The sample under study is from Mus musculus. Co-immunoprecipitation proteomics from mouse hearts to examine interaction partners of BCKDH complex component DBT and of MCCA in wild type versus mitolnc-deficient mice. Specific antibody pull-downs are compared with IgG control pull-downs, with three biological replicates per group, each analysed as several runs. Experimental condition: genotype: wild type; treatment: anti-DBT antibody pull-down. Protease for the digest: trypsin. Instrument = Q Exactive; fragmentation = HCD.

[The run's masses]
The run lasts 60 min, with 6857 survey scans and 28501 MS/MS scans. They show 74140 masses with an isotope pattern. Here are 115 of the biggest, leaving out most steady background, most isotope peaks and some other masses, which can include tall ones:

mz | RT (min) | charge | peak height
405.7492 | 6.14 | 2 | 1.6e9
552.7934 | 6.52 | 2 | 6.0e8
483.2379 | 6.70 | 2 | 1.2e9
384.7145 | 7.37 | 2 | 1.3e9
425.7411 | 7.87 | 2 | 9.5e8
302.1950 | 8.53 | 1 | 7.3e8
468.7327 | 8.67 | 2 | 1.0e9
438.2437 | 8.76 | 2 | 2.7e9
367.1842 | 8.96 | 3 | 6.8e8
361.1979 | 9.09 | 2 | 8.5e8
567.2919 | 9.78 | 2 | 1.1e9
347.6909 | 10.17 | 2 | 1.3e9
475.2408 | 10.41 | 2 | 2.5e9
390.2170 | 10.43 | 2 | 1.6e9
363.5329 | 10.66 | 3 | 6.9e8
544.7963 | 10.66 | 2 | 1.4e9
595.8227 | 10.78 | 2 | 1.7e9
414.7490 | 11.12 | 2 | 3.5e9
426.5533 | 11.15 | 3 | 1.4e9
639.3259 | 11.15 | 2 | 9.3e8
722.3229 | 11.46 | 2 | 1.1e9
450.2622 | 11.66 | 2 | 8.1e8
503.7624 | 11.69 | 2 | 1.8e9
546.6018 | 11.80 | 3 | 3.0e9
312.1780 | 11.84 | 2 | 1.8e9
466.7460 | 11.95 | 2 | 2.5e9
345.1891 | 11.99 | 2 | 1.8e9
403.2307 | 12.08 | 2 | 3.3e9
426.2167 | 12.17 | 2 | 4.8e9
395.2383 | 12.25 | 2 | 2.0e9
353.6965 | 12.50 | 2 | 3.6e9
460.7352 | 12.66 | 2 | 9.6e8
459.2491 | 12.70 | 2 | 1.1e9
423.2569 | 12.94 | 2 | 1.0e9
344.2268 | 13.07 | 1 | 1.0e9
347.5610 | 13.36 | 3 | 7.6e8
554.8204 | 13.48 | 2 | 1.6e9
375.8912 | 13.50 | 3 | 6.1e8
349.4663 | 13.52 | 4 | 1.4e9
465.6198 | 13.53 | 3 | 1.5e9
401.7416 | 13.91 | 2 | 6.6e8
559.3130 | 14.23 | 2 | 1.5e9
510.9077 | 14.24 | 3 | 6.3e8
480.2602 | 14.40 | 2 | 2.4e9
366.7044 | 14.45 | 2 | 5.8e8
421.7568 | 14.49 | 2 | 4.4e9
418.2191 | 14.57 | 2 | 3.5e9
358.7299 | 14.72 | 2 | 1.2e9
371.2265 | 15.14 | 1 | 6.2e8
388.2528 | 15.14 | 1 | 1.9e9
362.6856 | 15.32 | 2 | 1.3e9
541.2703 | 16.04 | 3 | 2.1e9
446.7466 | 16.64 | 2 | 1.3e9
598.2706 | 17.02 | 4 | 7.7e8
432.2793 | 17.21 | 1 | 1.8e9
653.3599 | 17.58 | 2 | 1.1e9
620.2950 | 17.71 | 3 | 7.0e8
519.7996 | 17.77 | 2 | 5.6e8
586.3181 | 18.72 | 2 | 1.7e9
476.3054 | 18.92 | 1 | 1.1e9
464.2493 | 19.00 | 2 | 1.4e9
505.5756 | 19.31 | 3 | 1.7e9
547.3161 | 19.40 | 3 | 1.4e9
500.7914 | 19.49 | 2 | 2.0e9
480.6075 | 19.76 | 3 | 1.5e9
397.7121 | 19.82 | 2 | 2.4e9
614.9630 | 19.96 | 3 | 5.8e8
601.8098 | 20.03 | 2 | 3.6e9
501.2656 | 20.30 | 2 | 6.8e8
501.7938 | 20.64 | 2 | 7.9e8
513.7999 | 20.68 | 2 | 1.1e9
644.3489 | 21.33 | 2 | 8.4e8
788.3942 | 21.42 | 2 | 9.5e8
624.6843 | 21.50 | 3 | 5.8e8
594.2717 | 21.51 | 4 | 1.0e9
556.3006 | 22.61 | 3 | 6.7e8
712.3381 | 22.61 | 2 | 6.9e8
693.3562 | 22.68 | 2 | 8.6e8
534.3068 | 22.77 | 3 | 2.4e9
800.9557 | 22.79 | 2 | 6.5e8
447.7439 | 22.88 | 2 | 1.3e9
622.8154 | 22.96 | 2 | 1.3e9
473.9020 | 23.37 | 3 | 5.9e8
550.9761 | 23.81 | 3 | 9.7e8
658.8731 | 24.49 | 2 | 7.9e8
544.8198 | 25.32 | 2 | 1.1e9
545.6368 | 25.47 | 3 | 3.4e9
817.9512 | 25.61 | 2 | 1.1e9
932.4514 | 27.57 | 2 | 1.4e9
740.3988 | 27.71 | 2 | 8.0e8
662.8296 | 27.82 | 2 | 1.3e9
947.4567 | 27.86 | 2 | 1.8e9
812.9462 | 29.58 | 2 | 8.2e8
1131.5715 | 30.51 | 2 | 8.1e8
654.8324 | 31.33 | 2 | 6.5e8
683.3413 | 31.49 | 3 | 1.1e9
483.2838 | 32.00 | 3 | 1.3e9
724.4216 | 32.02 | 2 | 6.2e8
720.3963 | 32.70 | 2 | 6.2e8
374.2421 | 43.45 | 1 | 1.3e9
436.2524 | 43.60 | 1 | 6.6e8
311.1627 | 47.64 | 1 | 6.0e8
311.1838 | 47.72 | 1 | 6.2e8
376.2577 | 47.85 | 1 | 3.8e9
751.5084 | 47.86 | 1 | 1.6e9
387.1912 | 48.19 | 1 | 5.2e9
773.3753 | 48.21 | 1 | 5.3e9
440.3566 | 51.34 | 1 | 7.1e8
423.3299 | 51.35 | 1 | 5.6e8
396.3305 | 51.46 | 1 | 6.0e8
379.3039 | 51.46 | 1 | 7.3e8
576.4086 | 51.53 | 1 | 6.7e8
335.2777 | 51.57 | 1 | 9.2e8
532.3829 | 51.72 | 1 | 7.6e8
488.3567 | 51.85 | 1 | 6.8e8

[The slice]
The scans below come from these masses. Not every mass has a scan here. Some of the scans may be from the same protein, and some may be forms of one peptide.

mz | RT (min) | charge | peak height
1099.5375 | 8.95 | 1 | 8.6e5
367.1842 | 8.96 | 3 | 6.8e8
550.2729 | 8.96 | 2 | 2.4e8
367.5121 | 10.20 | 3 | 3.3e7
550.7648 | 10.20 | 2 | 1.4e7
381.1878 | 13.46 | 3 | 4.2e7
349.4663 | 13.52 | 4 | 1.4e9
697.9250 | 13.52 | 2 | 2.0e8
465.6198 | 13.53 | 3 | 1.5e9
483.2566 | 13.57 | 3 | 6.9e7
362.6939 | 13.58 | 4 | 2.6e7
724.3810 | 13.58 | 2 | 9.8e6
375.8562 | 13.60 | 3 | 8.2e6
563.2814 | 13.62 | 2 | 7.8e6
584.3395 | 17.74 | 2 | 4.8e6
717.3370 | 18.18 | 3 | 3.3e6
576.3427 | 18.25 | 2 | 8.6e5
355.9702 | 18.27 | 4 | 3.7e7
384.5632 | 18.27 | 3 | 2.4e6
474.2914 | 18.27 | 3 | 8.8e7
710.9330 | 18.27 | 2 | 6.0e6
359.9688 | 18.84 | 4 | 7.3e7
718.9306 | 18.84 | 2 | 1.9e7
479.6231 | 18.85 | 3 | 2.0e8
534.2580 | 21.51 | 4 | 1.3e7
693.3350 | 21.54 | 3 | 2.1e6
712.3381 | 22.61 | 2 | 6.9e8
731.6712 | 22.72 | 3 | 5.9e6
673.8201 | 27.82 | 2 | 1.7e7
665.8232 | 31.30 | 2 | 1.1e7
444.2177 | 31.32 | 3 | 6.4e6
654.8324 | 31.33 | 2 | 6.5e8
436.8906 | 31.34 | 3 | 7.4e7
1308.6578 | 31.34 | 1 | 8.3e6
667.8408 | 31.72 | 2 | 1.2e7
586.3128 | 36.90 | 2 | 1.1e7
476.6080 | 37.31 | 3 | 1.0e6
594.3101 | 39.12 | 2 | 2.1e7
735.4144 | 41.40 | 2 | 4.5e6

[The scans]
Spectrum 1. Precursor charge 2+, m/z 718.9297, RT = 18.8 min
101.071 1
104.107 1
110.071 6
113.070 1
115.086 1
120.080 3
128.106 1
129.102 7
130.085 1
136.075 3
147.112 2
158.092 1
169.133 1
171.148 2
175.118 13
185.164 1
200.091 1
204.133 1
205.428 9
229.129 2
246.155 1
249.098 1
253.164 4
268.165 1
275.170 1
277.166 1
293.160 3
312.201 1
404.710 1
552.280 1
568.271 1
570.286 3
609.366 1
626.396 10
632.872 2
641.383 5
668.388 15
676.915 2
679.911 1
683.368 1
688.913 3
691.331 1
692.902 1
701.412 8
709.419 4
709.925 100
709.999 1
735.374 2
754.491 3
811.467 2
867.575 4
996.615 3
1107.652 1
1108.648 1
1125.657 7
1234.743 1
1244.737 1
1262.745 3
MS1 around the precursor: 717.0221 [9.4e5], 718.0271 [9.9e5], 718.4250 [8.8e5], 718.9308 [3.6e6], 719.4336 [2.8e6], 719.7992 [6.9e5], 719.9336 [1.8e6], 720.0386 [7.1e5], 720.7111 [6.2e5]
Identified fragments:
* 128.11 = a1
* 158.09 = y1-NH3
* 175.12 = y1
* 229.13 = y2-NH3
* 246.16 = y2
* 268.17 = PVA internal
* 312.20 = b2
* 552.28 = b4-H2O
* 570.29 = b4
* 609.37 = y6-NH3
* 626.40 = y6
* 632.87 = y11-NH3(2+)
* 641.38 = y11(2+)
* 683.37 = b5
* 709.93 = prec-H2O(2+)
* 754.49 = y7
* 811.47 = b6
* 867.58 = y8
* 996.62 = y9
* 1107.65 = y10-H2O
* 1108.65 = y10-H2O+i
* 1125.66 = y10
* 1234.74 = a11
* 1244.74 = b11-H2O
* 1262.75 = b11
Candidate: (+42.01)-LREELKPVALAR (prob. 85%)
Protein: Lipoamide acyltransferase component of branched-chain alpha-keto acid dehydrogenase complex, mitochondrial (Dbt, P53395)

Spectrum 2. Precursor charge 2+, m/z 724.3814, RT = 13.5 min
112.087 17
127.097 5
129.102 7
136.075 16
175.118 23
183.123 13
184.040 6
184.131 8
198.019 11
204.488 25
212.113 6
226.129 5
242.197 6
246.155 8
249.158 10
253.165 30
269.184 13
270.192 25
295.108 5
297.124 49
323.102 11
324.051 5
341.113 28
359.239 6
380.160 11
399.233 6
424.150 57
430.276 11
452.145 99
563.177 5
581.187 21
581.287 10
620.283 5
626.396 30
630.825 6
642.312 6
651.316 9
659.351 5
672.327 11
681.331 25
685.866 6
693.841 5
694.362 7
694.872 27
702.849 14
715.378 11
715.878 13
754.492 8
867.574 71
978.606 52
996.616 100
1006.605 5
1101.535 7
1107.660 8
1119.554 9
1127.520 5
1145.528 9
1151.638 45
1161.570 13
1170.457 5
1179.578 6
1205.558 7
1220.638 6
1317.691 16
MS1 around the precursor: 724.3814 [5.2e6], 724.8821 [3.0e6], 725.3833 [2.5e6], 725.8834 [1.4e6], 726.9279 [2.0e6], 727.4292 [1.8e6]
Against scan 1, this peptide measures about 10.90 Da heavier. Recurring here: scan 1's y1, y2, y6, y7, y8 and y9. Moved by the same mass: that scan's b4 to 581.19.
Identified fragments:
* 112.09 = imm R-NH3
* 175.12 = y1
* 242.20 = a2
* 246.16 = y2
* 253.17 = b2-NH3
* 270.19 = b2
* 359.24 = y3
* 424.15 = a3
* 430.28 = y4
* 452.15 = b3
* 563.18 = b4-H2O
* 581.19 = b4
* 626.40 = y6
* 715.38 = prec-H2O(2+)
* 715.88 = prec-H2O(2+)+i
* 754.49 = y7
* 867.57 = y8
* 978.61 = y9-H2O
* 996.62 = y9
Candidate: LREELKPVALAR and an iron(III) ion in place of three protons (+52.911 Da), position not fixed by the fragments (prob. 90%)
Protein: Lipoamide acyltransferase component of branched-chain alpha-keto acid dehydrogenase complex, mitochondrial (Dbt, P53395)

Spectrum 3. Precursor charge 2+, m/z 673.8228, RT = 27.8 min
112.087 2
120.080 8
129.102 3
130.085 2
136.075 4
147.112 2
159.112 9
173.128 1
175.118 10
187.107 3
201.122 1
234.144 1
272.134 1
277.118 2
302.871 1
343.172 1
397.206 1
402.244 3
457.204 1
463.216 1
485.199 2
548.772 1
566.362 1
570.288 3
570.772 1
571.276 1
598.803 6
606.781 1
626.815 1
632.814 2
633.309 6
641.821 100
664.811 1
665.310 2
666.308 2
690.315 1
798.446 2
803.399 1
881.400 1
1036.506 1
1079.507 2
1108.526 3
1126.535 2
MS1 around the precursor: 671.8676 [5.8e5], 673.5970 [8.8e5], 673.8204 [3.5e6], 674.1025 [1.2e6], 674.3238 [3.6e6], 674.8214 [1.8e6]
Identified fragments: nothing assigned
Candidate: unknown

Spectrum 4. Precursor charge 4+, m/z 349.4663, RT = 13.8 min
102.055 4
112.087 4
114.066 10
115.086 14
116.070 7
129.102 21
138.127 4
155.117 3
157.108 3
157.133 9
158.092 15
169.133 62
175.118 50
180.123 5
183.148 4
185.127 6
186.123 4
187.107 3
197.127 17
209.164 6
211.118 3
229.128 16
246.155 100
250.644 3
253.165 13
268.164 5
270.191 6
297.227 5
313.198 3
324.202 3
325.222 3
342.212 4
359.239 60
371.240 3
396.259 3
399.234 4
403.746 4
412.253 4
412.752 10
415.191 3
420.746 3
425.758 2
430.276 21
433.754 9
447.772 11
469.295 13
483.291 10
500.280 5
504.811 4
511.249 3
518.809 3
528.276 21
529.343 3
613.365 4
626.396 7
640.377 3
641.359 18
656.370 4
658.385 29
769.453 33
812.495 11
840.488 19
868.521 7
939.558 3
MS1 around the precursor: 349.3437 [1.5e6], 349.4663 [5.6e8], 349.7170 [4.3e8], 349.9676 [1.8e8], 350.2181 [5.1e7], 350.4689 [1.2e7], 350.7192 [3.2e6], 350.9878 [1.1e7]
Compared with scan 1, the neutral mass is about 42.01 Da lighter. Shared peaks include scan 1's y1, y2 and y6. Moved by the same mass: scan 1's b2 to 270.19, b4 to 528.28, b5 to 641.36, b6 to 769.45.
Identified fragments:
* 102.06 = imm E
* 112.09 = imm R-NH3
* 157.11 = y1-H2O
* 157.13 = AL-CO internal
* 158.09 = y1-NH3
* 169.13 = PV-CO internal
* 175.12 = y1
* 180.12 = y3(2+)
* 185.13 = AL internal
* 197.13 = PV internal
* 229.13 = y2-NH3
* 246.16 = y2
* 253.17 = b2-NH3
* 268.16 = PVA internal
* 270.19 = b2
* 325.22 = KPV internal
* 342.21 = y3-NH3
* 359.24 = y3
* 371.24 = a3
* 396.26 = KPVA internal
* 399.23 = b3
* 415.19 = REE internal
* 430.28 = y4
* 433.75 = b7(2+)
* 483.29 = b8(2+)
* 500.28 = a4
* 511.25 = b4-NH3
* 518.81 = b9(2+)
* 528.28 = b4
* 529.34 = y5
* 613.37 = a5
* 626.40 = y6
* 641.36 = b5
* 769.45 = b6
Candidate: LREELKPVALAR (prob. 99%)
Protein: Lipoamide acyltransferase component of branched-chain alpha-keto acid dehydrogenase complex, mitochondrial (Dbt, P53395)

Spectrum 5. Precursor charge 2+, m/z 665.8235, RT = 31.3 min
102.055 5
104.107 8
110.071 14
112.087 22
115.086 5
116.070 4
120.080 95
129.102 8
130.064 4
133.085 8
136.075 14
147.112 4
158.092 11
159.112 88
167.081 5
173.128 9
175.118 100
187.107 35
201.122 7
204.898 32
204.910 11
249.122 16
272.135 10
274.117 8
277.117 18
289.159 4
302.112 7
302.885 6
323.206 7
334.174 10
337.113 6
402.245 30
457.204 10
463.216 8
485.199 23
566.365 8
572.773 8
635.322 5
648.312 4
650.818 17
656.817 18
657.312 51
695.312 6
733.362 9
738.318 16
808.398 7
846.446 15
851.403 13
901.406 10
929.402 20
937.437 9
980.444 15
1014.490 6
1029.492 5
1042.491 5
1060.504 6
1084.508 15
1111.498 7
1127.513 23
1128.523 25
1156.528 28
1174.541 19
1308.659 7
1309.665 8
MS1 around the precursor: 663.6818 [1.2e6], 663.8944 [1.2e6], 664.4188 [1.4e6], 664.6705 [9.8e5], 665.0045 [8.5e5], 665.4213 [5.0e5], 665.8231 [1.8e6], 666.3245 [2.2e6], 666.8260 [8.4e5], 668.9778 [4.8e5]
Identified fragments:
* 102.06 = imm E
* 112.09 = imm R-NH3
* 120.08 = imm F
* 158.09 = y1-NH3
* 159.11 = a2
* 175.12 = y1
* 187.11 = b2
* 272.14 = y2-NH3
* 289.16 = y2
* 334.17 = b3
* 402.25 = y3
* 457.20 = a4
* 485.20 = b4
* 572.77 = y9(2+)
* 656.82 = prec-H2O(2+)
* 657.31 = prec-NH3(2+)
* 733.36 = y6
* 846.45 = y7
* 901.41 = a8
* 929.40 = b8
* 980.44 = y8-NH3
* 1014.49 = a9
* 1042.49 = b9
* 1127.51 = y9-NH3
* 1128.52 = y9-NH3+i
* 1156.53 = b10
Candidate: SVFEIAMELNR with a sodium ion in place of a proton (+21.982 Da) (unlocalised) (prob. 90%)
Protein: Lipoamide acyltransferase component of branched-chain alpha-keto acid dehydrogenase complex, mitochondrial (Dbt, P53395)

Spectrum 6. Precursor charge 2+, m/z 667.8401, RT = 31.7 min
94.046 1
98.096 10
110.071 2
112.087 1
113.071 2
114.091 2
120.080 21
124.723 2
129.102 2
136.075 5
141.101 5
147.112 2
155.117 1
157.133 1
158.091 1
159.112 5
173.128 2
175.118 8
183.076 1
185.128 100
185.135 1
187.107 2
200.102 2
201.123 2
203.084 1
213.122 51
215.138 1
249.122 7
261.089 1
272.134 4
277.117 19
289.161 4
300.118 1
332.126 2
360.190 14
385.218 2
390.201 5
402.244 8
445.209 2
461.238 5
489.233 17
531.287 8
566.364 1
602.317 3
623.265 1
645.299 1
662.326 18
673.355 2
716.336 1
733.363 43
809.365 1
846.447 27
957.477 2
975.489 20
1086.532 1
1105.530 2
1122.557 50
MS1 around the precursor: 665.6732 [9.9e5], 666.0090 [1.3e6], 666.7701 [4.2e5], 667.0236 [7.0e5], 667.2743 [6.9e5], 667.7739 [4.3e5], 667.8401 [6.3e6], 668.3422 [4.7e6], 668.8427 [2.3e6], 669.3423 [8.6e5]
Relative to scan 5, this peptide measures about 4.03 Da heavier. The peaks in common include that scan's y1, y2, y3, y6 and y7. Shifted by that mass: scan 5's b4 to 489.23.
Identified fragments:
* 112.09 = imm R-NH3
* 120.08 = imm F
* 158.09 = y1-NH3
* 175.12 = y1
* 185.13 = a2
* 203.08 = AM internal
* 213.12 = b2
* 249.12 = FE-CO internal
* 261.09 = ME internal
* 272.13 = y2-NH3
* 277.12 = FE internal
* 289.16 = y2
* 332.13 = AME internal
* 360.19 = b3
* 385.22 = y3-NH3
* 390.20 = FEI internal
* 402.24 = y3
* 445.21 = EIAM internal
* 461.24 = a4
* 489.23 = b4
* 531.29 = y4
* 602.32 = b5
* 645.30 = y5-NH3
* 662.33 = y5
* 673.36 = b6
* 716.34 = y6-NH3
* 733.36 = y6
* 846.45 = y7
* 957.48 = y8-H2O
* 975.49 = y8
* 1105.53 = y9-NH3
* 1122.56 = y9
Candidate: (+26.02)-SVFEIAMELNR (prob. 85%)
Protein: Lipoamide acyltransferase component of branched-chain alpha-keto acid dehydrogenase complex, mitochondrial (Dbt, P53395)

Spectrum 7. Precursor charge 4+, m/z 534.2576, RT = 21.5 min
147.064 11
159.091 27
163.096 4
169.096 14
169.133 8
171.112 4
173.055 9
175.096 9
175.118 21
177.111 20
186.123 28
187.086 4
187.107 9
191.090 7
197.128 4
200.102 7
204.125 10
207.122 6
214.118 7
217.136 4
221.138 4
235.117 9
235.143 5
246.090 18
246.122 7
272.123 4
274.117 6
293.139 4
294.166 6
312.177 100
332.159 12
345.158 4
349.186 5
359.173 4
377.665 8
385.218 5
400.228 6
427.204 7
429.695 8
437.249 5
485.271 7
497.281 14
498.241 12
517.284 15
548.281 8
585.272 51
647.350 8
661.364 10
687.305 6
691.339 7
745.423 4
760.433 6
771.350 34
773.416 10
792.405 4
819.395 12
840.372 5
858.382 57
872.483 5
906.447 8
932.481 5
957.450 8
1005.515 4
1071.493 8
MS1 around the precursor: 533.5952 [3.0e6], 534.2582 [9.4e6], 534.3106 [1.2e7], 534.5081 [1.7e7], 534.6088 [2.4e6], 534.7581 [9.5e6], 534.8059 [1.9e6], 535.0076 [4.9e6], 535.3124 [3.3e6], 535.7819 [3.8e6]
Identified fragments:
* 159.09 = imm W
* 169.10 = VS-H2O internal
* 173.06 = b2
* 175.12 = y1
* 186.12 = NV-CO internal
* 187.11 = VS internal
* 200.10 = AQ internal
* 214.12 = NV internal
* 246.09 = MN internal
* 246.12 = SW-CO internal
* 272.12 = b3
* 274.12 = SW internal
* 293.14 = y5(2+)
* 294.17 = y2-H2O
* 312.18 = y2
* 345.16 = MNV internal
* 349.19 = YK(+57.02) internal
* 359.17 = IMN internal
* 377.67 = y6-NH3(2+)
* 385.22 = K(+57.02)AQ internal
* 427.20 = y3
* 429.70 = y7(2+)
* 498.24 = y4
* 548.28 = YK(+57.02)AQ internal
* 585.27 = y5
* 691.34 = b6
* 771.35 = y6
* 819.40 = b7
* 840.37 = y7-H2O
* 858.38 = y7
* 932.48 = b8
* 957.45 = y8
* 1071.49 = y9
Candidate: GDVYK(+57.02)AQIMNVSWSADHR (prob. 70%)
Protein: Lipoamide acyltransferase component of branched-chain alpha-keto acid dehydrogenase complex, mitochondrial (Dbt, P53395), if the peptide is right

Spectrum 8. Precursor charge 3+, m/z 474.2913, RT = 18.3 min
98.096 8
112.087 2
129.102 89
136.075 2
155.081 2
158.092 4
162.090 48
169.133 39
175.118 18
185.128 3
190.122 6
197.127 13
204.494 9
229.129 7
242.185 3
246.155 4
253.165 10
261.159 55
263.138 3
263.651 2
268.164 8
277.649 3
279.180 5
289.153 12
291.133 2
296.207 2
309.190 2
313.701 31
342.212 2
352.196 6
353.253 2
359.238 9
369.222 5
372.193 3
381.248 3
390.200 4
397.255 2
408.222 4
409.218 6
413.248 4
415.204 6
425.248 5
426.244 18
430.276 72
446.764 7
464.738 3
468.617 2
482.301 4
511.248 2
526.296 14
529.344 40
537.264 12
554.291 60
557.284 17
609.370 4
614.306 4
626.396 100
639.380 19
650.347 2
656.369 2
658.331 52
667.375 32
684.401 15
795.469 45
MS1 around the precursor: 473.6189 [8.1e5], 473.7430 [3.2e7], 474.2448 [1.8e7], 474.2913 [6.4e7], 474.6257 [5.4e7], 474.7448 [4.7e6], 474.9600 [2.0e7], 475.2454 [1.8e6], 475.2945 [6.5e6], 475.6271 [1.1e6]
Against scan 4, the neutral mass is about 26.02 Da heavier. Recurring here: scan 4's y1, y2, y3, y4, y5 and y6. Shifted by that mass: scan 4's b2 to 296.21, b3 to 425.25, b4 to 554.29, b5 to 667.38, b6 to 795.47.
Identified fragments:
* 112.09 = imm R-NH3
* 158.09 = y1-NH3
* 169.13 = PV-CO internal
* 175.12 = y1
* 185.13 = AL internal
* 197.13 = PV internal
* 229.13 = y2-NH3
* 242.19 = LK internal
* 246.16 = y2
* 268.16 = PVA internal
* 277.65 = b4(2+)
* 279.18 = b2-NH3
* 296.21 = b2
* 313.70 = y6(2+)
* 342.21 = y3-NH3
* 359.24 = y3
* 381.25 = PVAL internal
* 397.26 = a3
* 408.22 = b3-NH3
* 413.25 = y4-NH3
* 425.25 = b3
* 430.28 = y4
* 446.76 = b7(2+)
* 468.62 = prec-NH3(3+)
* 526.30 = a4
* 529.34 = y5
* 537.26 = b4-NH3
* 554.29 = b4
* 609.37 = y6-NH3
* 626.40 = y6
* 639.38 = a5
* 650.35 = b5-NH3
* 667.38 = b5
* 795.47 = b6
Candidate: (+26.02)-LREELKPVALAR (prob. 90%)
Protein: Lipoamide acyltransferase component of branched-chain alpha-keto acid dehydrogenase complex, mitochondrial (Dbt, P53395)

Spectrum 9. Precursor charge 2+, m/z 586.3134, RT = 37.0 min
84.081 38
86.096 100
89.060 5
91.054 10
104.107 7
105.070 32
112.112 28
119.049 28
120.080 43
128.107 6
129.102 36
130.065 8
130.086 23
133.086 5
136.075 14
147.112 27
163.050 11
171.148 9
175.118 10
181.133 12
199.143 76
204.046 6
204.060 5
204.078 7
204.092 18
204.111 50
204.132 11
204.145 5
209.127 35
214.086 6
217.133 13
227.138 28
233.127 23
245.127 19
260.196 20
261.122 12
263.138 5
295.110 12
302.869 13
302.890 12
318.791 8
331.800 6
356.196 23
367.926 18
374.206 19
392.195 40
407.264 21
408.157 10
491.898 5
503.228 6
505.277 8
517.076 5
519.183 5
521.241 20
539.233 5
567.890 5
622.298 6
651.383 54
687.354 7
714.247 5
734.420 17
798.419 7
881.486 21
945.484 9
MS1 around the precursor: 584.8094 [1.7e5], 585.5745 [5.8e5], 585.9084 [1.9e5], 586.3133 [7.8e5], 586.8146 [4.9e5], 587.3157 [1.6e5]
Identified fragments:
* 84.08 = imm K-NH3
* 86.10 = imm L/I
* 112.11 = a1
* 120.08 = imm F
* 129.10 = y1-H2O
* 130.09 = y1-NH3
* 147.11 = y1
* 199.14 = a2
* 209.13 = b2-H2O
* 217.13 = PF-CO internal
* 227.14 = b2
* 245.13 = PF internal
* 260.20 = y2
* 295.11 = FM(+15.99) internal
* 356.20 = b3-H2O
* 374.21 = b3
* 392.20 = PFF internal
* 407.26 = y3
* 503.23 = b4-H2O
* 505.28 = PFFL internal
* 521.24 = b4
* 539.23 = FM(+15.99)PF internal
* 651.38 = y5
* 734.42 = y6-CH4SO
* 798.42 = y6
* 881.49 = y7-CH4SO
* 945.48 = y7
Candidate: (+26.02)-LSFM(+15.99)PFFLK (prob. 90%)
Protein: Lipoamide acyltransferase component of branched-chain alpha-keto acid dehydrogenase complex, mitochondrial (Dbt, P53395)

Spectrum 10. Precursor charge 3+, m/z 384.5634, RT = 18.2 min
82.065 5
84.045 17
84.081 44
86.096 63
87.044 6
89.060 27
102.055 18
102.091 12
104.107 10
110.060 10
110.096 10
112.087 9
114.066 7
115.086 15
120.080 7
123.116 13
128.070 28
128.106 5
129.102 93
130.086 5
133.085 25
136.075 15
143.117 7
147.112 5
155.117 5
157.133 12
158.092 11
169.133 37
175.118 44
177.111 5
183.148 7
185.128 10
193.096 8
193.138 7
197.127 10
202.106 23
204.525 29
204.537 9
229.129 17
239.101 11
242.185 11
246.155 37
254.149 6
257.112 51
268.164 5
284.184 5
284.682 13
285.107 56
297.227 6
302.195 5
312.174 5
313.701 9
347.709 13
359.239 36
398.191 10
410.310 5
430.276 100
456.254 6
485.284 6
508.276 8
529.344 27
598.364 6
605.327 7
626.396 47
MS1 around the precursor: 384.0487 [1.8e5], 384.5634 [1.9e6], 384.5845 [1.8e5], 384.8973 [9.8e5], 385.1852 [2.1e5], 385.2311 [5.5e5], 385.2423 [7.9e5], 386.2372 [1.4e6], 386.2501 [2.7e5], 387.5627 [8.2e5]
Relative to scan 8, the neutral mass is about 269.18 Da lighter. Shared peaks include that scan's y1, y2, y3, y4, y5, y6 and y6(2+). Shifted by that mass, divided by the ion's charge: scan 8's b4 to 285.11 (b2 here), b5 to 398.19 (b3 here), b7(2+) to 312.17 (b5(2+) here).
Identified fragments:
* 84.05 = imm E-H2O
* 84.08 = imm K-NH3
* 86.10 = imm L/I
* 102.06 = imm E
* 112.09 = imm R-NH3
* 128.07 = a1
* 157.13 = AL-CO internal
* 158.09 = y1-NH3
* 169.13 = PV-CO internal
* 175.12 = y1
* 185.13 = AL internal
* 197.13 = PV internal
* 229.13 = y2-NH3
* 242.19 = LK internal
* 246.16 = y2
* 257.11 = a2
* 268.16 = PVA internal
* 285.11 = b2
* 312.17 = b5(2+)
* 313.70 = y6(2+)
* 359.24 = y3
* 398.19 = b3
* 430.28 = y4
* 508.28 = b4-H2O
* 529.34 = y5
* 605.33 = b5-H2O
* 626.40 = y6
Candidate: (+26.02)-EELKPVALAR (prob. 90%)
Protein: Lipoamide acyltransferase component of branched-chain alpha-keto acid dehydrogenase complex, mitochondrial (Dbt, P53395)

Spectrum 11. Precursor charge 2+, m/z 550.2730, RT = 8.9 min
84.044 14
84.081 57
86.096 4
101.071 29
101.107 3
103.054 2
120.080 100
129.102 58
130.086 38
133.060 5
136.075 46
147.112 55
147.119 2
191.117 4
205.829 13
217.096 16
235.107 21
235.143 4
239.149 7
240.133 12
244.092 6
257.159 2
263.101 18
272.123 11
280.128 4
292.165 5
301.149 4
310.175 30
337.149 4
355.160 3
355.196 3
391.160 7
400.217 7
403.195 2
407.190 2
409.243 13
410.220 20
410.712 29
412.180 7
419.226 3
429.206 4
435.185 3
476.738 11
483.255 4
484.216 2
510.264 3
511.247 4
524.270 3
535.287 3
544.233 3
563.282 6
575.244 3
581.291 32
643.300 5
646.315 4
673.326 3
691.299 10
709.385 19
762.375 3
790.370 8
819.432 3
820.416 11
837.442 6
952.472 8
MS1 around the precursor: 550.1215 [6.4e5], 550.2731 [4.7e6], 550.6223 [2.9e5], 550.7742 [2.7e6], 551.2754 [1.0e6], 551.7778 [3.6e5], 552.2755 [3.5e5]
Identified fragments:
* 84.04 = imm Q-NH3
* 84.08 = imm K-NH3
* 101.07 = imm Q
* 101.11 = imm K
* 120.08 = imm F
* 129.10 = y1-H2O
* 130.09 = y1-NH3
* 136.08 = imm Y
* 147.11 = y1
* 235.11 = a2
* 244.09 = DQ internal
* 257.16 = QK internal
* 263.10 = b2
* 272.12 = GDV internal
* 280.13 = b5-NH3(2+)
* 292.17 = y2-H2O
* 301.15 = KGD internal
* 310.18 = y2
* 337.15 = b6-H2O(2+)
* 355.20 = y6(2+)
* 391.16 = b3
* 400.22 = KGDV internal
* 409.24 = y3
* 410.22 = y7-H2O(2+)
* 410.71 = y7-NH3(2+)
* 419.23 = y7(2+)
* 429.21 = DQKG internal
* 435.19 = GDVY internal
* 476.74 = y8(2+)
* 524.27 = y4
* 563.28 = y5-H2O
* 581.29 = y5
* 691.30 = b6
* 709.39 = y6
* 762.38 = a7
* 790.37 = b7
* 819.43 = y7-H2O
* 820.42 = y7-NH3
* 837.44 = y7
* 952.47 = y8
Candidate: FDQKGDVYK (prob. 99%)
Protein: Lipoamide acyltransferase component of branched-chain alpha-keto acid dehydrogenase complex, mitochondrial (Dbt, P53395)

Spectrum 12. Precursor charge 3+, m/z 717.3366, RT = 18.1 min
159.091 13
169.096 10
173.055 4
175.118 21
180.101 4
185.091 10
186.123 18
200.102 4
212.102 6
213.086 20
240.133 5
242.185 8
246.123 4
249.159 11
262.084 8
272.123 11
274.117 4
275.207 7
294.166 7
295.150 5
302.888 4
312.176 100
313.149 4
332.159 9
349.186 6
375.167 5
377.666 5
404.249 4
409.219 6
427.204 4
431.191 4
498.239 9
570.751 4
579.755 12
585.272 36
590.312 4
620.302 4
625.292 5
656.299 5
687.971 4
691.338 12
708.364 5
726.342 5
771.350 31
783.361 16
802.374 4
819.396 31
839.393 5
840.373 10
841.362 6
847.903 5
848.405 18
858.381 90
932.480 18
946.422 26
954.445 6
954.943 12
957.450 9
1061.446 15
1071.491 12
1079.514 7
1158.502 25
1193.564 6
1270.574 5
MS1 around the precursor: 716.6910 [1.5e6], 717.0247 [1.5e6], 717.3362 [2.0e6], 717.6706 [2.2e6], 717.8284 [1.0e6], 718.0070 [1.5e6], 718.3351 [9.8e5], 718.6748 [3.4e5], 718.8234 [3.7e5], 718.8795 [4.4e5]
Identified fragments:
* 159.09 = imm W
* 173.06 = b2
* 175.12 = y1
* 200.10 = AQ internal
* 246.12 = SW-CO internal
* 262.08 = M(+15.99)N internal
* 272.12 = b3
* 274.12 = SW internal
* 294.17 = y2-H2O
* 295.15 = y2-NH3
* 312.18 = y2
* 349.19 = YK(+57.02) internal
* 375.17 = IM(+15.99)N internal
* 377.67 = y6-NH3(2+)
* 427.20 = y3
* 498.24 = y4
* 585.27 = y5
* 620.30 = b5
* 691.34 = b6
* 771.35 = y6
* 802.37 = b7-NH3
* 819.40 = b7
* 840.37 = y7-H2O
* 841.36 = y7-NH3
* 858.38 = y7
* 932.48 = b8
* 957.45 = y8
* 1071.49 = y9
* 1079.51 = b9
* 1193.56 = b10
Candidate: GDVYK(+57.02)AQIM(+15.99)NVSWSADHR (prob. 75%)
Protein: Lipoamide acyltransferase component of branched-chain alpha-keto acid dehydrogenase complex, mitochondrial (Dbt, P53395), if the peptide is right

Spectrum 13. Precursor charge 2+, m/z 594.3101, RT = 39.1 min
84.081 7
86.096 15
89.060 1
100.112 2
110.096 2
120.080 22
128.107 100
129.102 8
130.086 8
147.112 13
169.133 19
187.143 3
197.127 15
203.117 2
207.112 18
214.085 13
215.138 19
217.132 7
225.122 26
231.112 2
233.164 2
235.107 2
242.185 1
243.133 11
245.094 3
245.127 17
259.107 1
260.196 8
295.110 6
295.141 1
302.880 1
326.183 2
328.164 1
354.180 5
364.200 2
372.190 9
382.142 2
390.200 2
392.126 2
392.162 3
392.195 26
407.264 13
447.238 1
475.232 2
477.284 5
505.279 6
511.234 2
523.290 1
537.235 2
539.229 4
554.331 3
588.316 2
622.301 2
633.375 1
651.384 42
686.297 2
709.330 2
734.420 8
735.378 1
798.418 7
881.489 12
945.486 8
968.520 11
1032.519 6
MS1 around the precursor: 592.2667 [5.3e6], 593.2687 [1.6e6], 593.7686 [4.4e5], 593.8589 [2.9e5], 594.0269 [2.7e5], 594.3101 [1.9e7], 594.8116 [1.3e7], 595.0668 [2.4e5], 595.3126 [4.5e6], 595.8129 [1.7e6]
Against scan 9, the neutral mass is about 15.99 Da heavier. Recurring here: scan 9's y1, y2, y3, y5, y6 and y7. Moved by the same mass: scan 9's b2 to 243.13, b3 to 390.20, b4 to 537.24.
Identified fragments:
* 84.08 = imm K-NH3
* 86.10 = imm L/I
* 120.08 = imm F
* 128.11 = a1
* 129.10 = y1-H2O
* 130.09 = y1-NH3
* 147.11 = y1
* 207.11 = SF-CO internal
* 215.14 = a2
* 217.13 = PF-CO internal
* 225.12 = b2-H2O
* 235.11 = SF internal
* 242.19 = y2-H2O
* 243.13 = b2
* 245.09 = M(+15.99)P internal
* 245.13 = PF internal
* 260.20 = y2
* 295.11 = FM(+15.99) internal
* 295.14 = FF internal
* 372.19 = b3-H2O
* 382.14 = SFM(+15.99) internal
* 390.20 = b3
* 392.16 = FM(+15.99)P internal
* 392.20 = PFF internal
* 407.26 = y3
* 505.28 = PFFL internal
* 537.24 = b4
* 539.23 = FM(+15.99)PF internal
* 554.33 = y4
* 651.38 = y5
* 734.42 = y6-CH4SO
* 798.42 = y6
* 881.49 = y7-CH4SO
* 945.49 = y7
* 968.52 = y8-CH4SO
* 1032.52 = y8
Candidate: (+42.01)-LSFM(+15.99)PFFLK (prob. 90%)
Protein: Lipoamide acyltransferase component of branched-chain alpha-keto acid dehydrogenase complex, mitochondrial (Dbt, P53395)

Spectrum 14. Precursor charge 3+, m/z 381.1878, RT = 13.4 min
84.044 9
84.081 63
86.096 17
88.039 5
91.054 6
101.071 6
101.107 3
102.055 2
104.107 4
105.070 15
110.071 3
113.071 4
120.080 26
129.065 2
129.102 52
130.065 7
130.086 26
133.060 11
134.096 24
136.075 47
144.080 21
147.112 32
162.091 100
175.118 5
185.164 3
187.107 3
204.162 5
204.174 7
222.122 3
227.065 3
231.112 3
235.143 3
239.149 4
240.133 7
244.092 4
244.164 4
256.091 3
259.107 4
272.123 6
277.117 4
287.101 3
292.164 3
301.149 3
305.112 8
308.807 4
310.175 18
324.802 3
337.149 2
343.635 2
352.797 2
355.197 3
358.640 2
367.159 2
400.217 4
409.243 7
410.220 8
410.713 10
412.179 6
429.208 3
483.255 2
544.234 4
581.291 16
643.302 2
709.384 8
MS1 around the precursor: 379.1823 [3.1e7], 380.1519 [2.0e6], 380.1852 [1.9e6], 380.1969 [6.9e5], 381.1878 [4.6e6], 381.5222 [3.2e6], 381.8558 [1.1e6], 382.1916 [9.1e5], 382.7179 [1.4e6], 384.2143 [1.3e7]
Against scan 11, this peptide measures about 42.01 Da heavier. Shared peaks include scan 11's y1, y2, y3, y5, y6 and y6(2+). Moved by the same mass: scan 11's b2 to 305.11.
Identified fragments:
* 84.04 = imm Q-NH3
* 84.08 = imm K-NH3
* 88.04 = imm D
* 101.07 = imm Q
* 101.11 = imm K
* 120.08 = imm F
* 129.10 = y1-H2O
* 130.09 = y1-NH3
* 136.08 = imm Y
* 147.11 = y1
* 162.09 = a1
* 244.09 = DQ internal
* 272.12 = GDV internal
* 277.12 = a2
* 287.10 = b2-H2O
* 292.16 = y2-H2O
* 301.15 = KGD internal
* 305.11 = b2
* 310.18 = y2
* 355.20 = y6(2+)
* 367.16 = b6(2+)
* 400.22 = KGDV internal
* 409.24 = y3
* 410.22 = y7-H2O(2+)
* 410.71 = y7-NH3(2+)
* 429.21 = DQKG internal
* 544.23 = b4-NH3
* 581.29 = y5
* 709.38 = y6
Candidate: (+42.01)-FDQKGDVYK (prob. 80%)
Protein: Lipoamide acyltransferase component of branched-chain alpha-keto acid dehydrogenase complex, mitochondrial (Dbt, P53395), if the peptide is right

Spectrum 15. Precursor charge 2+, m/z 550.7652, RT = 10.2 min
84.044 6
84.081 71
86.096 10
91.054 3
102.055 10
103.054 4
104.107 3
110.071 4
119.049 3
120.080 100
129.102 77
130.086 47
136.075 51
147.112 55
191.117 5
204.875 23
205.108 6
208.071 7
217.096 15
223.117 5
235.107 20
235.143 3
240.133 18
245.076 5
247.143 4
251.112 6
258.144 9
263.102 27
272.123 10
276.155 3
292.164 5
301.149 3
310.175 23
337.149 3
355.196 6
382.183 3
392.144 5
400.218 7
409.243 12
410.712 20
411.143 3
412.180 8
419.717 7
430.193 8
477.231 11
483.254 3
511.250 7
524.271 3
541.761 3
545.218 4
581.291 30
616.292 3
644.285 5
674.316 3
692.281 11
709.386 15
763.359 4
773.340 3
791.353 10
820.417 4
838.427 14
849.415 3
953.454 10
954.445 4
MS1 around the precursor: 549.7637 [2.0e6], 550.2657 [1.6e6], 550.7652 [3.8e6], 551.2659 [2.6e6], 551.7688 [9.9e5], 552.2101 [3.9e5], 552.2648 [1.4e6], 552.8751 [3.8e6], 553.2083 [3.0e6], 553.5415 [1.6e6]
Relative to scan 11, this peptide measures about 0.98 Da heavier. The peaks in common include scan 11's b2, y1, y2, y3, y4, y5, y6 and y6(2+). Moved by the same mass, divided by the ion's charge: scan 11's b3 to 392.14, b6 to 692.28, b7 to 791.35, y7 to 838.43, y7(2+) to 419.72.
Identified fragments:
* 84.08 = imm K-NH3
* 120.08 = imm F
* 129.10 = y1-H2O
* 130.09 = y1-NH3
* 136.08 = imm Y
* 147.11 = y1
* 235.11 = a2
* 245.08 = DQ(+0.98) internal
* 258.14 = Q(+0.98)K internal
* 263.10 = b2
* 272.12 = GDV internal
* 292.16 = y2-H2O
* 301.15 = KGD internal
* 310.18 = y2
* 355.20 = y6(2+)
* 392.14 = b3
* 400.22 = KGDV internal
* 409.24 = y3
* 410.71 = y7-H2O(2+)
* 419.72 = y7(2+)
* 430.19 = DQ(+0.98)KG internal
* 477.23 = y8(2+)
* 524.27 = y4
* 541.76 = prec-H2O(2+)
* 581.29 = y5
* 692.28 = b6
* 709.39 = y6
* 763.36 = a7
* 773.34 = b7-H2O
* 791.35 = b7
* 820.42 = y7-H2O
* 838.43 = y7
* 953.45 = y8
Candidate: FDQ(+0.98)KGDVYK (prob. 99%)
Protein: Lipoamide acyltransferase component of branched-chain alpha-keto acid dehydrogenase complex, mitochondrial (Dbt, P53395)

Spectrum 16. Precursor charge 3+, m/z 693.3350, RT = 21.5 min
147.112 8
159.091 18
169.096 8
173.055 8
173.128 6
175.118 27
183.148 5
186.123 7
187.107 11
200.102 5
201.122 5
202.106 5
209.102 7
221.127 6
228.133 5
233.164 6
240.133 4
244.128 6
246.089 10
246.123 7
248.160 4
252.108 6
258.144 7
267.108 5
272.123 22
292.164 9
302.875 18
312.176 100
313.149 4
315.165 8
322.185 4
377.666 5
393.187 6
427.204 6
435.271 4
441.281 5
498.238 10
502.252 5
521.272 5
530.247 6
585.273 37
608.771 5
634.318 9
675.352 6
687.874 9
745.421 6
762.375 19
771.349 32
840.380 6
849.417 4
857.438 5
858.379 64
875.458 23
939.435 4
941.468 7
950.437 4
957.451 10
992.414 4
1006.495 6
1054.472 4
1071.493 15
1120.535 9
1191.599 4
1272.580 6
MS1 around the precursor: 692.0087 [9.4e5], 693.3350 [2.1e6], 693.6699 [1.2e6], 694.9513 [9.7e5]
Identified fragments:
* 159.09 = imm W
* 169.10 = VS-H2O internal
* 173.06 = b2
* 175.12 = y1
* 187.11 = VS internal
* 200.10 = AQ internal
* 244.13 = a3
* 246.09 = MN internal
* 272.12 = b3
* 292.16 = YK internal
* 312.18 = y2
* 377.67 = y6-NH3(2+)
* 427.20 = y3
* 441.28 = KAQI internal
* 498.24 = y4
* 585.27 = y5
* 634.32 = b6
* 762.38 = b7
* 771.35 = y6
* 840.38 = y7-H2O
* 857.44 = b8-H2O
* 858.38 = y7
* 875.46 = b8
* 939.44 = y8-H2O
* 957.45 = y8
* 1006.50 = b9
* 1054.47 = y9-NH3
* 1071.49 = y9
* 1120.54 = b10
Candidate: GDVYKAQIMNVSWSADHR at M+1 (prob. 99%)
Protein: Lipoamide acyltransferase component of branched-chain alpha-keto acid dehydrogenase complex, mitochondrial (Dbt, P53395)

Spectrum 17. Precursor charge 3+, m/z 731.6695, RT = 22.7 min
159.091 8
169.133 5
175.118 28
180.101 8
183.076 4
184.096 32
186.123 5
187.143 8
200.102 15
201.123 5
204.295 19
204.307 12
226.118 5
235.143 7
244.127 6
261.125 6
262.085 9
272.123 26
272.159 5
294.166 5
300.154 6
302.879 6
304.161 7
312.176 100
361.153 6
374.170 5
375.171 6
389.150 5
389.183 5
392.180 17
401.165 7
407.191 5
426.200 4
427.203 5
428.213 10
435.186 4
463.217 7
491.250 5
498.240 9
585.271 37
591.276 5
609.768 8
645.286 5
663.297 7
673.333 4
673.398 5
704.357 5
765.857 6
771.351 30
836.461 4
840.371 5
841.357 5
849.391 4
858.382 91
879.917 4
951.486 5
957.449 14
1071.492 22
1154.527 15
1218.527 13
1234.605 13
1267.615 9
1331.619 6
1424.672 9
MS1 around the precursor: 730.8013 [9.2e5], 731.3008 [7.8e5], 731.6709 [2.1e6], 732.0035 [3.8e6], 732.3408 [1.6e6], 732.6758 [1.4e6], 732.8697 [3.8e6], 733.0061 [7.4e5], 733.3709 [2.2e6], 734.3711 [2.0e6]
Identified fragments:
* 159.09 = imm W
* 175.12 = y1
* 200.10 = AQ internal
* 244.13 = a3
* 261.13 = IM(+15.99) internal
* 262.09 = M(+15.99)N internal
* 272.12 = b3
* 272.16 = K(+100.02)A-CO internal
* 294.17 = y2-H2O
* 300.15 = K(+100.02)A internal
* 312.18 = y2
* 361.15 = M(+15.99)NV internal
* 375.17 = IM(+15.99)N internal
* 389.18 = QIM(+15.99) internal
* 392.18 = YK(+100.02) internal
* 407.19 = a4
* 427.20 = y3
* 428.21 = K(+100.02)AQ internal
* 435.19 = b4
* 463.22 = YK(+100.02)A internal
* 491.25 = VYK(+100.02) internal
* 498.24 = y4
* 585.27 = y5
* 591.28 = YK(+100.02)AQ internal
* 609.77 = y10(2+)
* 645.29 = b5-H2O
* 663.30 = b5
* 765.86 = y13(2+)
* 771.35 = y6
* 840.37 = y7-H2O
* 841.36 = y7-NH3
* 858.38 = y7
* 879.92 = y14(2+)
* 957.45 = y8
* 1071.49 = y9
* 1154.53 = y10-CH4SO
* 1218.53 = y10
* 1267.62 = y11-CH4SO
* 1331.62 = y11
Candidate: GDVYK(+100.02)AQIM(+15.99)NVSWSADHR (prob. 90%)
Protein: Lipoamide acyltransferase component of branched-chain alpha-keto acid dehydrogenase complex, mitochondrial (Dbt, P53395)

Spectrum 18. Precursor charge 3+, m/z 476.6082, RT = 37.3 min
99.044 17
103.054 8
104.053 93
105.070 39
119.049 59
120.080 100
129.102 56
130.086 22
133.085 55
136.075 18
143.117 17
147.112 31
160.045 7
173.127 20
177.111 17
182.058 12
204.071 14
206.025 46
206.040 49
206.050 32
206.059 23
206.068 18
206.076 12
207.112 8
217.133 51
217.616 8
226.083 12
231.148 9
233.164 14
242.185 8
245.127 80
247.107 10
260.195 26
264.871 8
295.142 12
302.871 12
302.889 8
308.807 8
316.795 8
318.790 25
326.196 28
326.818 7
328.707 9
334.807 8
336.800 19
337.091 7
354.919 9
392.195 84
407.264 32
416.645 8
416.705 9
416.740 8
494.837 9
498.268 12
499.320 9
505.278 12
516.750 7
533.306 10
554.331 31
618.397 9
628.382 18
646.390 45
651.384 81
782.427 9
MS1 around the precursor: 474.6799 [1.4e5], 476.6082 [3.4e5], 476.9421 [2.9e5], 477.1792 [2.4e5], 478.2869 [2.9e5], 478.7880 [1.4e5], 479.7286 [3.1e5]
Relative to scan 13, the neutral mass is about 240.20 Da heavier. Shared peaks include that scan's y1, y2, y3, y4 and y5.
Identified fragments:
* 104.05 = imm M
* 120.08 = imm F
* 129.10 = y1-H2O
* 130.09 = y1-NH3
* 143.12 = a2
* 147.11 = y1
* 242.19 = y2-H2O
* 260.20 = y2
* 326.20 = y5(2+)
* 392.20 = PFF internal
* 407.26 = y3
* 499.32 = b5
* 505.28 = PFFL internal
* 554.33 = y4
* 618.40 = a6
* 628.38 = b6-H2O
* 646.39 = b6
* 651.38 = y5
* 782.43 = y6
Candidate: GIKLSFMPFFLK (prob. 99%)
Protein: Lipoamide acyltransferase component of branched-chain alpha-keto acid dehydrogenase complex, mitochondrial (Dbt, P53395)

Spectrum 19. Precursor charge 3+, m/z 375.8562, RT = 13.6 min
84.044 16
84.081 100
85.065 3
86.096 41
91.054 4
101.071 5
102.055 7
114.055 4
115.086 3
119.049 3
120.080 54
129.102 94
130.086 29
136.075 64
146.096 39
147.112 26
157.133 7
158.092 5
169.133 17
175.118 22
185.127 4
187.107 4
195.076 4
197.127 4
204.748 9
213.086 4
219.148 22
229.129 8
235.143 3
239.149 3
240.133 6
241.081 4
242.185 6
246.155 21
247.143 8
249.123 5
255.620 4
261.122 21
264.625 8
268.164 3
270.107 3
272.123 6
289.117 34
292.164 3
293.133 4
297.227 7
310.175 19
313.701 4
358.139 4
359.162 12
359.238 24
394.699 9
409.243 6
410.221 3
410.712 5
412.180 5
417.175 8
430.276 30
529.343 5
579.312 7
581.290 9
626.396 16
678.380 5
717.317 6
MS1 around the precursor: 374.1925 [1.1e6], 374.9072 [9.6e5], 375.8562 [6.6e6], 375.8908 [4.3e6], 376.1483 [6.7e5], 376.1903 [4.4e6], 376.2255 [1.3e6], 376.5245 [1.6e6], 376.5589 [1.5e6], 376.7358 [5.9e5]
Compared with scan 11, the neutral mass is about 26.02 Da heavier. Shared peaks include scan 11's y1, y2, y3 and y5. Moved by the same mass: that scan's b2 to 289.12, b3 to 417.18, b6 to 717.32.
Identified fragments:
* 84.04 = imm Q-NH3
* 84.08 = imm K-NH3
* 101.07 = imm Q
* 120.08 = imm F
* 129.10 = y1-H2O
* 130.09 = y1-NH3
* 136.08 = imm Y
* 146.10 = a1
* 147.11 = y1
* 261.12 = a2
* 264.63 = b4-NH3(2+)
* 272.12 = GDV internal
* 289.12 = b2
* 292.16 = y2-H2O
* 293.13 = b5-NH3(2+)
* 310.18 = y2
* 359.16 = b6(2+)
* 409.24 = y3
* 410.22 = y7-H2O(2+)
* 410.71 = y7-NH3(2+)
* 417.18 = b3
* 581.29 = y5
* 717.32 = b6
Candidate: (+26.02)-FDQKGDVYK (prob. 85%)
Protein: Lipoamide acyltransferase component of branched-chain alpha-keto acid dehydrogenase complex, mitochondrial (Dbt, P53395)

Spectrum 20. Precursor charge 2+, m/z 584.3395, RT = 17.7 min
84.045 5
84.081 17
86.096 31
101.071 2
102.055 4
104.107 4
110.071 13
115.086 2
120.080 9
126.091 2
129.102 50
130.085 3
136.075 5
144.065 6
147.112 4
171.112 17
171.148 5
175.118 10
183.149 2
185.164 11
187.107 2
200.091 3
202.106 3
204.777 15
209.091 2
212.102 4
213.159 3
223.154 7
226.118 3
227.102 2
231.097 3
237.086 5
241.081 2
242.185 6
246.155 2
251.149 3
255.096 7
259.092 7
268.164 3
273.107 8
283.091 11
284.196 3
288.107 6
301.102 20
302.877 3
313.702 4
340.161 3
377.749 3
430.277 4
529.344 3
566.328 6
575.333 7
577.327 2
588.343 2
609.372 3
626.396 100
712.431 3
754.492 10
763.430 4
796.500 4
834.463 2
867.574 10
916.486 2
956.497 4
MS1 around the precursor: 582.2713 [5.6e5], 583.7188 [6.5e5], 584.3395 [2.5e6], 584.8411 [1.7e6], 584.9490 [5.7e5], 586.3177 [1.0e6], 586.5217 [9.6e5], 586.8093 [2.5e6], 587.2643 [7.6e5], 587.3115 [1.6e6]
Against scan 1, this peptide measures about 269.18 Da lighter. Shared peaks include scan 1's y1, y2, y6, y7 and y8. Shifted by that mass: scan 1's b4 to 301.10 (b2 here).
Identified fragments:
* 84.05 = imm E-H2O
* 84.08 = imm K-NH3
* 86.10 = imm L/I
* 102.06 = imm E
* 144.07 = a1
* 171.11 = VA internal
* 175.12 = y1
* 242.19 = LK internal
* 246.16 = y2
* 268.16 = PVA internal
* 273.11 = a2
* 283.09 = b2-H2O
* 284.20 = VAL internal
* 301.10 = b2
* 313.70 = y6(2+)
* 377.75 = y7(2+)
* 430.28 = y4
* 529.34 = y5
* 575.33 = prec-H2O(2+)
* 609.37 = y6-NH3
* 626.40 = y6
* 754.49 = y7
* 867.57 = y8
Candidate: (+42.01)-EELKPVALAR (prob. 80%)
Protein: Lipoamide acyltransferase component of branched-chain alpha-keto acid dehydrogenase complex, mitochondrial (Dbt, P53395), if the peptide is right

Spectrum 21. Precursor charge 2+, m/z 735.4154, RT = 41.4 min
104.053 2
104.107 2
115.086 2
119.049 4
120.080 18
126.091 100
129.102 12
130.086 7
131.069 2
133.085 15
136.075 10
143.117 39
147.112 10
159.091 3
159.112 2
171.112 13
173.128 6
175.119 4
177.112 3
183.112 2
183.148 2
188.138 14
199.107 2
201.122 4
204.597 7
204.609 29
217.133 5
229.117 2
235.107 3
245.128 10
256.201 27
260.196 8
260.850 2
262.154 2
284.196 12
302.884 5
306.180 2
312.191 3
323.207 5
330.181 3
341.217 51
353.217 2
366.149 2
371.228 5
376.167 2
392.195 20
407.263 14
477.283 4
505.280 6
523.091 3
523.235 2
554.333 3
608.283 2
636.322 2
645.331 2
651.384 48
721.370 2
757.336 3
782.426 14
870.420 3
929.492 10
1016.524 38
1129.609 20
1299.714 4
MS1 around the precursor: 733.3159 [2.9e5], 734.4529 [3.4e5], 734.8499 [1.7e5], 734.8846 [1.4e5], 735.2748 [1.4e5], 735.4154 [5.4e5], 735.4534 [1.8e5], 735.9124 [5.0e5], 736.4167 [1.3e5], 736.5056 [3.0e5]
Against scan 18, the neutral mass is about 42.01 Da heavier. Recurring here: scan 18's y1, y2, y3, y4, y5 and y6.
Identified fragments:
* 104.05 = imm M
* 120.08 = imm F
* 126.09 = imm K(ac)-NH3
* 129.10 = y1-H2O
* 130.09 = y1-NH3
* 143.12 = a2
* 147.11 = y1
* 171.11 = b2
* 173.13 = LS-CO internal
* 183.11 = LS-H2O internal
* 201.12 = LS internal
* 217.13 = PF-CO internal
* 235.11 = SF internal
* 245.13 = PF internal
* 256.20 = IK(+42.01)-CO internal
* 260.20 = y2
* 284.20 = IK(+42.01) internal
* 323.21 = b3-H2O
* 341.22 = b3
* 353.22 = K(+42.01)LS-H2O internal
* 366.15 = SFM internal
* 371.23 = K(+42.01)LS internal
* 376.17 = FMP internal
* 392.20 = PFF internal
* 407.26 = y3
* 505.28 = PFFL internal
* 523.24 = FMPF internal
* 554.33 = y4
* 651.38 = y5
* 782.43 = y6
* 929.49 = y7
* 1016.52 = y8
* 1129.61 = y9
* 1299.71 = y10
Candidate: GIK(+42.01)LSFMPFFLK (prob. 90%)
Protein: Lipoamide acyltransferase component of branched-chain alpha-keto acid dehydrogenase complex, mitochondrial (Dbt, P53395)

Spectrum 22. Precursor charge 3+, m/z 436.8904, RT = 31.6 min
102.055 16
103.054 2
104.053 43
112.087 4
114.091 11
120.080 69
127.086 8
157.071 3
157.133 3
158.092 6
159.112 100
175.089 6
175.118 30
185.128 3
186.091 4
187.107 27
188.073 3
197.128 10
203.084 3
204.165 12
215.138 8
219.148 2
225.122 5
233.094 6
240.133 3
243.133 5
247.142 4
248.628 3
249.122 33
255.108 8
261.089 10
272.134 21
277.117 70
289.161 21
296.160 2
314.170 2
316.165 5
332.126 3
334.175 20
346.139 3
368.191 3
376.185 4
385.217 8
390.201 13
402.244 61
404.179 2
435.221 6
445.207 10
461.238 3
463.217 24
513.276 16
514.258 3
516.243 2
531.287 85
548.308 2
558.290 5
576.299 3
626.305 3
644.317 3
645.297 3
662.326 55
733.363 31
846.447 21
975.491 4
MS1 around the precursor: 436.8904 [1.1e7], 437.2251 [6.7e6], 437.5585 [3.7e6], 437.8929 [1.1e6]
Compared with scan 5, this peptide measures about 21.98 Da lighter. Shared peaks include that scan's b2, b3, y1, y2, y3, y6 and y7. Moved by the same mass: that scan's b4 to 463.22.
Identified fragments:
* 102.06 = imm E
* 104.05 = imm M
* 112.09 = imm R-NH3
* 120.08 = imm F
* 157.13 = IA-CO internal
* 158.09 = y1-NH3
* 159.11 = a2
* 175.09 = AM-CO internal
* 175.12 = y1
* 185.13 = IA internal
* 187.11 = b2
* 203.08 = AM internal
* 215.14 = EI-CO internal
* 219.15 = VF-CO internal
* 225.12 = EI-H2O internal
* 233.09 = ME-CO internal
* 243.13 = EI internal
* 247.14 = VF internal
* 249.12 = FE-CO internal
* 261.09 = ME internal
* 272.13 = y2-NH3
* 277.12 = FE internal
* 289.16 = y2
* 296.16 = EIA-H2O internal
* 314.17 = EIA internal
* 316.17 = b3-H2O
* 332.13 = AME internal
* 334.18 = b3
* 376.19 = VFE internal
* 385.22 = y3-NH3
* 390.20 = FEI internal
* 402.24 = y3
* 435.22 = a4
* 445.21 = b4-H2O
* 461.24 = FEIA internal
* 463.22 = b4
* 513.28 = y4-H2O
* 514.26 = y4-NH3
* 531.29 = y4
* 548.31 = a5
* 558.29 = b5-H2O
* 576.30 = b5
* 644.32 = y5-H2O
* 645.30 = y5-NH3
* 662.33 = y5
* 733.36 = y6
* 846.45 = y7
* 975.49 = y8
Candidate: SVFEIAMELNR (prob. 99%)
Protein: Lipoamide acyltransferase component of branched-chain alpha-keto acid dehydrogenase complex, mitochondrial (Dbt, P53395)

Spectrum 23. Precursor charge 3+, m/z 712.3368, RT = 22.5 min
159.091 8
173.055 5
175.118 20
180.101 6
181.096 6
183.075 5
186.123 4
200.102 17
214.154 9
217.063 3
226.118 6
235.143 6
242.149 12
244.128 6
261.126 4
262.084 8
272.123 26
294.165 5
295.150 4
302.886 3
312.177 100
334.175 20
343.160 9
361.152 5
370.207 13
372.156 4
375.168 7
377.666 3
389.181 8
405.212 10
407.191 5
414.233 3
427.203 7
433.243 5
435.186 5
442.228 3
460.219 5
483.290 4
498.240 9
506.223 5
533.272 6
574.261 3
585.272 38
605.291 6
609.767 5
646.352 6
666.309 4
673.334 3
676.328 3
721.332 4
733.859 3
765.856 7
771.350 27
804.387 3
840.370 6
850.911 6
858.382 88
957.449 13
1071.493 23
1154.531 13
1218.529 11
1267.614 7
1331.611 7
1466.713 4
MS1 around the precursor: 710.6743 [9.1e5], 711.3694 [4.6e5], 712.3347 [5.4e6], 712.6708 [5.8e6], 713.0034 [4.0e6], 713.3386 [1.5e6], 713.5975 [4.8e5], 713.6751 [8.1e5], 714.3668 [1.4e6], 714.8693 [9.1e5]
Against scan 17, this peptide measures about 58.00 Da lighter. Shared peaks include that scan's y6, y7, y8, y9, y10, y10(2+), y11 and y13(2+). Moved by the same mass, divided by the ion's charge: scan 17's b5 to 605.29, y14(2+) to 850.91.
Identified fragments:
* 159.09 = imm W
* 173.06 = b2
* 175.12 = y1
* 200.10 = AQ internal
* 214.15 = K(+42.01)A-CO internal
* 242.15 = K(+42.01)A internal
* 244.13 = a3
* 261.13 = IM(+15.99) internal
* 262.08 = M(+15.99)N internal
* 272.12 = b3
* 294.17 = y2-H2O
* 295.15 = y2-NH3
* 312.18 = y2
* 334.18 = YK(+42.01) internal
* 361.15 = M(+15.99)NV internal
* 370.21 = K(+42.01)AQ internal
* 375.17 = IM(+15.99)N internal
* 377.67 = y6-NH3(2+)
* 389.18 = QIM(+15.99) internal
* 405.21 = YK(+42.01)A internal
* 407.19 = a4
* 427.20 = y3
* 433.24 = VYK(+42.01) internal
* 435.19 = b4
* 460.22 = AQIM(+15.99) internal
* 483.29 = K(+42.01)AQI internal
* 498.24 = y4
* 533.27 = YK(+42.01)AQ internal
* 585.27 = y5
* 605.29 = b5
* 609.77 = y10(2+)
* 666.31 = y11(2+)
* 676.33 = b6
* 721.33 = y12-H2O(2+)
* 733.86 = y13-CH4SO(2+)
* 765.86 = y13(2+)
* 771.35 = y6
* 804.39 = b7
* 840.37 = y7-H2O
* 850.91 = y14(2+)
* 858.38 = y7
* 957.45 = y8
* 1071.49 = y9
* 1154.53 = y10-CH4SO
* 1218.53 = y10
* 1267.61 = y11-CH4SO
* 1331.61 = y11
* 1466.71 = y13-CH4SO
Candidate: GDVYK(+42.01)AQIM(+15.99)NVSWSADHR (prob. 90%)
Protein: Lipoamide acyltransferase component of branched-chain alpha-keto acid dehydrogenase complex, mitochondrial (Dbt, P53395)

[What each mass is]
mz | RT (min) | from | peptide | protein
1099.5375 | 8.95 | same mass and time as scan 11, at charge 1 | FDQKGDVYK | Dbt
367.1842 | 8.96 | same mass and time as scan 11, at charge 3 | FDQKGDVYK | Dbt
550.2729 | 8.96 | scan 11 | FDQKGDVYK | Dbt
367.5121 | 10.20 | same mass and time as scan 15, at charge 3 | FDQ(+0.98)KGDVYK | Dbt
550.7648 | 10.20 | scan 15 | FDQ(+0.98)KGDVYK | Dbt
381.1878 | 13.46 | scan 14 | (+42.01)-FDQKGDVYK (uncertain) | Dbt, if the peptide is right
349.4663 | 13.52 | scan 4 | LREELKPVALAR | Dbt
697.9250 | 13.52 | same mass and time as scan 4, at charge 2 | LREELKPVALAR | Dbt
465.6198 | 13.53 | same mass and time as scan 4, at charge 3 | LREELKPVALAR | Dbt
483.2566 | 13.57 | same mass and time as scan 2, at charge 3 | LREELKPVALAR with an iron(III) ion in place of three protons (+52.911 Da); the site is not settled | Dbt
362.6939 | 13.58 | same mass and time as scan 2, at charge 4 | LREELKPVALAR + an iron(III) ion in place of three protons (+52.911 Da) (site open) | Dbt
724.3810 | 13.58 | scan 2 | LREELKPVALAR plus an iron(III) ion in place of three protons (+52.911 Da), site not determined | Dbt
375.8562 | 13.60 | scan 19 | (+26.02)-FDQKGDVYK | Dbt
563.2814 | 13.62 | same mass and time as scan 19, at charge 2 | (+26.02)-FDQKGDVYK | Dbt
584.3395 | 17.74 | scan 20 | (+42.01)-EELKPVALAR (uncertain) | Dbt, if the peptide is right
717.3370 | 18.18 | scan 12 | GDVYK(+57.02)AQIM(+15.99)NVSWSADHR (uncertain) | Dbt, if the peptide is right
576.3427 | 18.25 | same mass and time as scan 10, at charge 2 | (+26.02)-EELKPVALAR | Dbt
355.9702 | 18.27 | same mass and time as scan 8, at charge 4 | (+26.02)-LREELKPVALAR | Dbt
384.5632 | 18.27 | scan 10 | (+26.02)-EELKPVALAR | Dbt
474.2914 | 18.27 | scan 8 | (+26.02)-LREELKPVALAR | Dbt
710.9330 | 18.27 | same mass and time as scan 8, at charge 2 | (+26.02)-LREELKPVALAR | Dbt
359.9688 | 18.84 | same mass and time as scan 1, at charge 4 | (+42.01)-LREELKPVALAR | Dbt
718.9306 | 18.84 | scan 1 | (+42.01)-LREELKPVALAR | Dbt
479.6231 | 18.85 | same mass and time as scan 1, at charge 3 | (+42.01)-LREELKPVALAR | Dbt
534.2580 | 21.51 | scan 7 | GDVYK(+57.02)AQIMNVSWSADHR (uncertain) | Dbt, if the peptide is right
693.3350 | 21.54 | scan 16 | GDVYKAQIMNVSWSADHR at M+1 | Dbt
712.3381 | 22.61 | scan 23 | GDVYK(+42.01)AQIM(+15.99)NVSWSADHR | Dbt
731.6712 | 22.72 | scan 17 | GDVYK(+100.02)AQIM(+15.99)NVSWSADHR | Dbt
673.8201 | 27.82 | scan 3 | unknown | -
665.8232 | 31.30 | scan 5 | SVFEIAMELNR with a sodium ion in place of a proton (+21.982 Da) (unlocalised) | Dbt
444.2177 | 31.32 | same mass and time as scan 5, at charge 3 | SVFEIAMELNR, carrying a sodium ion in place of a proton (+21.982 Da) at an undetermined site | Dbt
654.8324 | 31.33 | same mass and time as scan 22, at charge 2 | SVFEIAMELNR | Dbt
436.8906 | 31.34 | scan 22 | SVFEIAMELNR | Dbt
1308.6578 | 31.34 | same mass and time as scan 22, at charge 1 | SVFEIAMELNR | Dbt
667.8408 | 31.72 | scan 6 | (+26.02)-SVFEIAMELNR | Dbt
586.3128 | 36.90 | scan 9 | (+26.02)-LSFM(+15.99)PFFLK | Dbt
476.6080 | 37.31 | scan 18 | GIKLSFMPFFLK | Dbt
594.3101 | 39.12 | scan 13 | (+42.01)-LSFM(+15.99)PFFLK | Dbt
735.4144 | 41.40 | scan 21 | GIK(+42.01)LSFMPFFLK | Dbt

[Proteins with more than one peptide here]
- Scans 1, 2, 4, 5, 6, 8, 9, 10, 11, 13, 15, 16, 17, 18, 19, 21, 22 and 23: 7 peptides of Lipoamide acyltransferase component of branched-chain alpha-keto acid dehydrogenase complex, mitochondrial (Dbt, P53395). These scans cover residues 290-313, 366-376 and 432-453 of its 482 residues. Scans 7, 12, 14 and 20 may belong here too.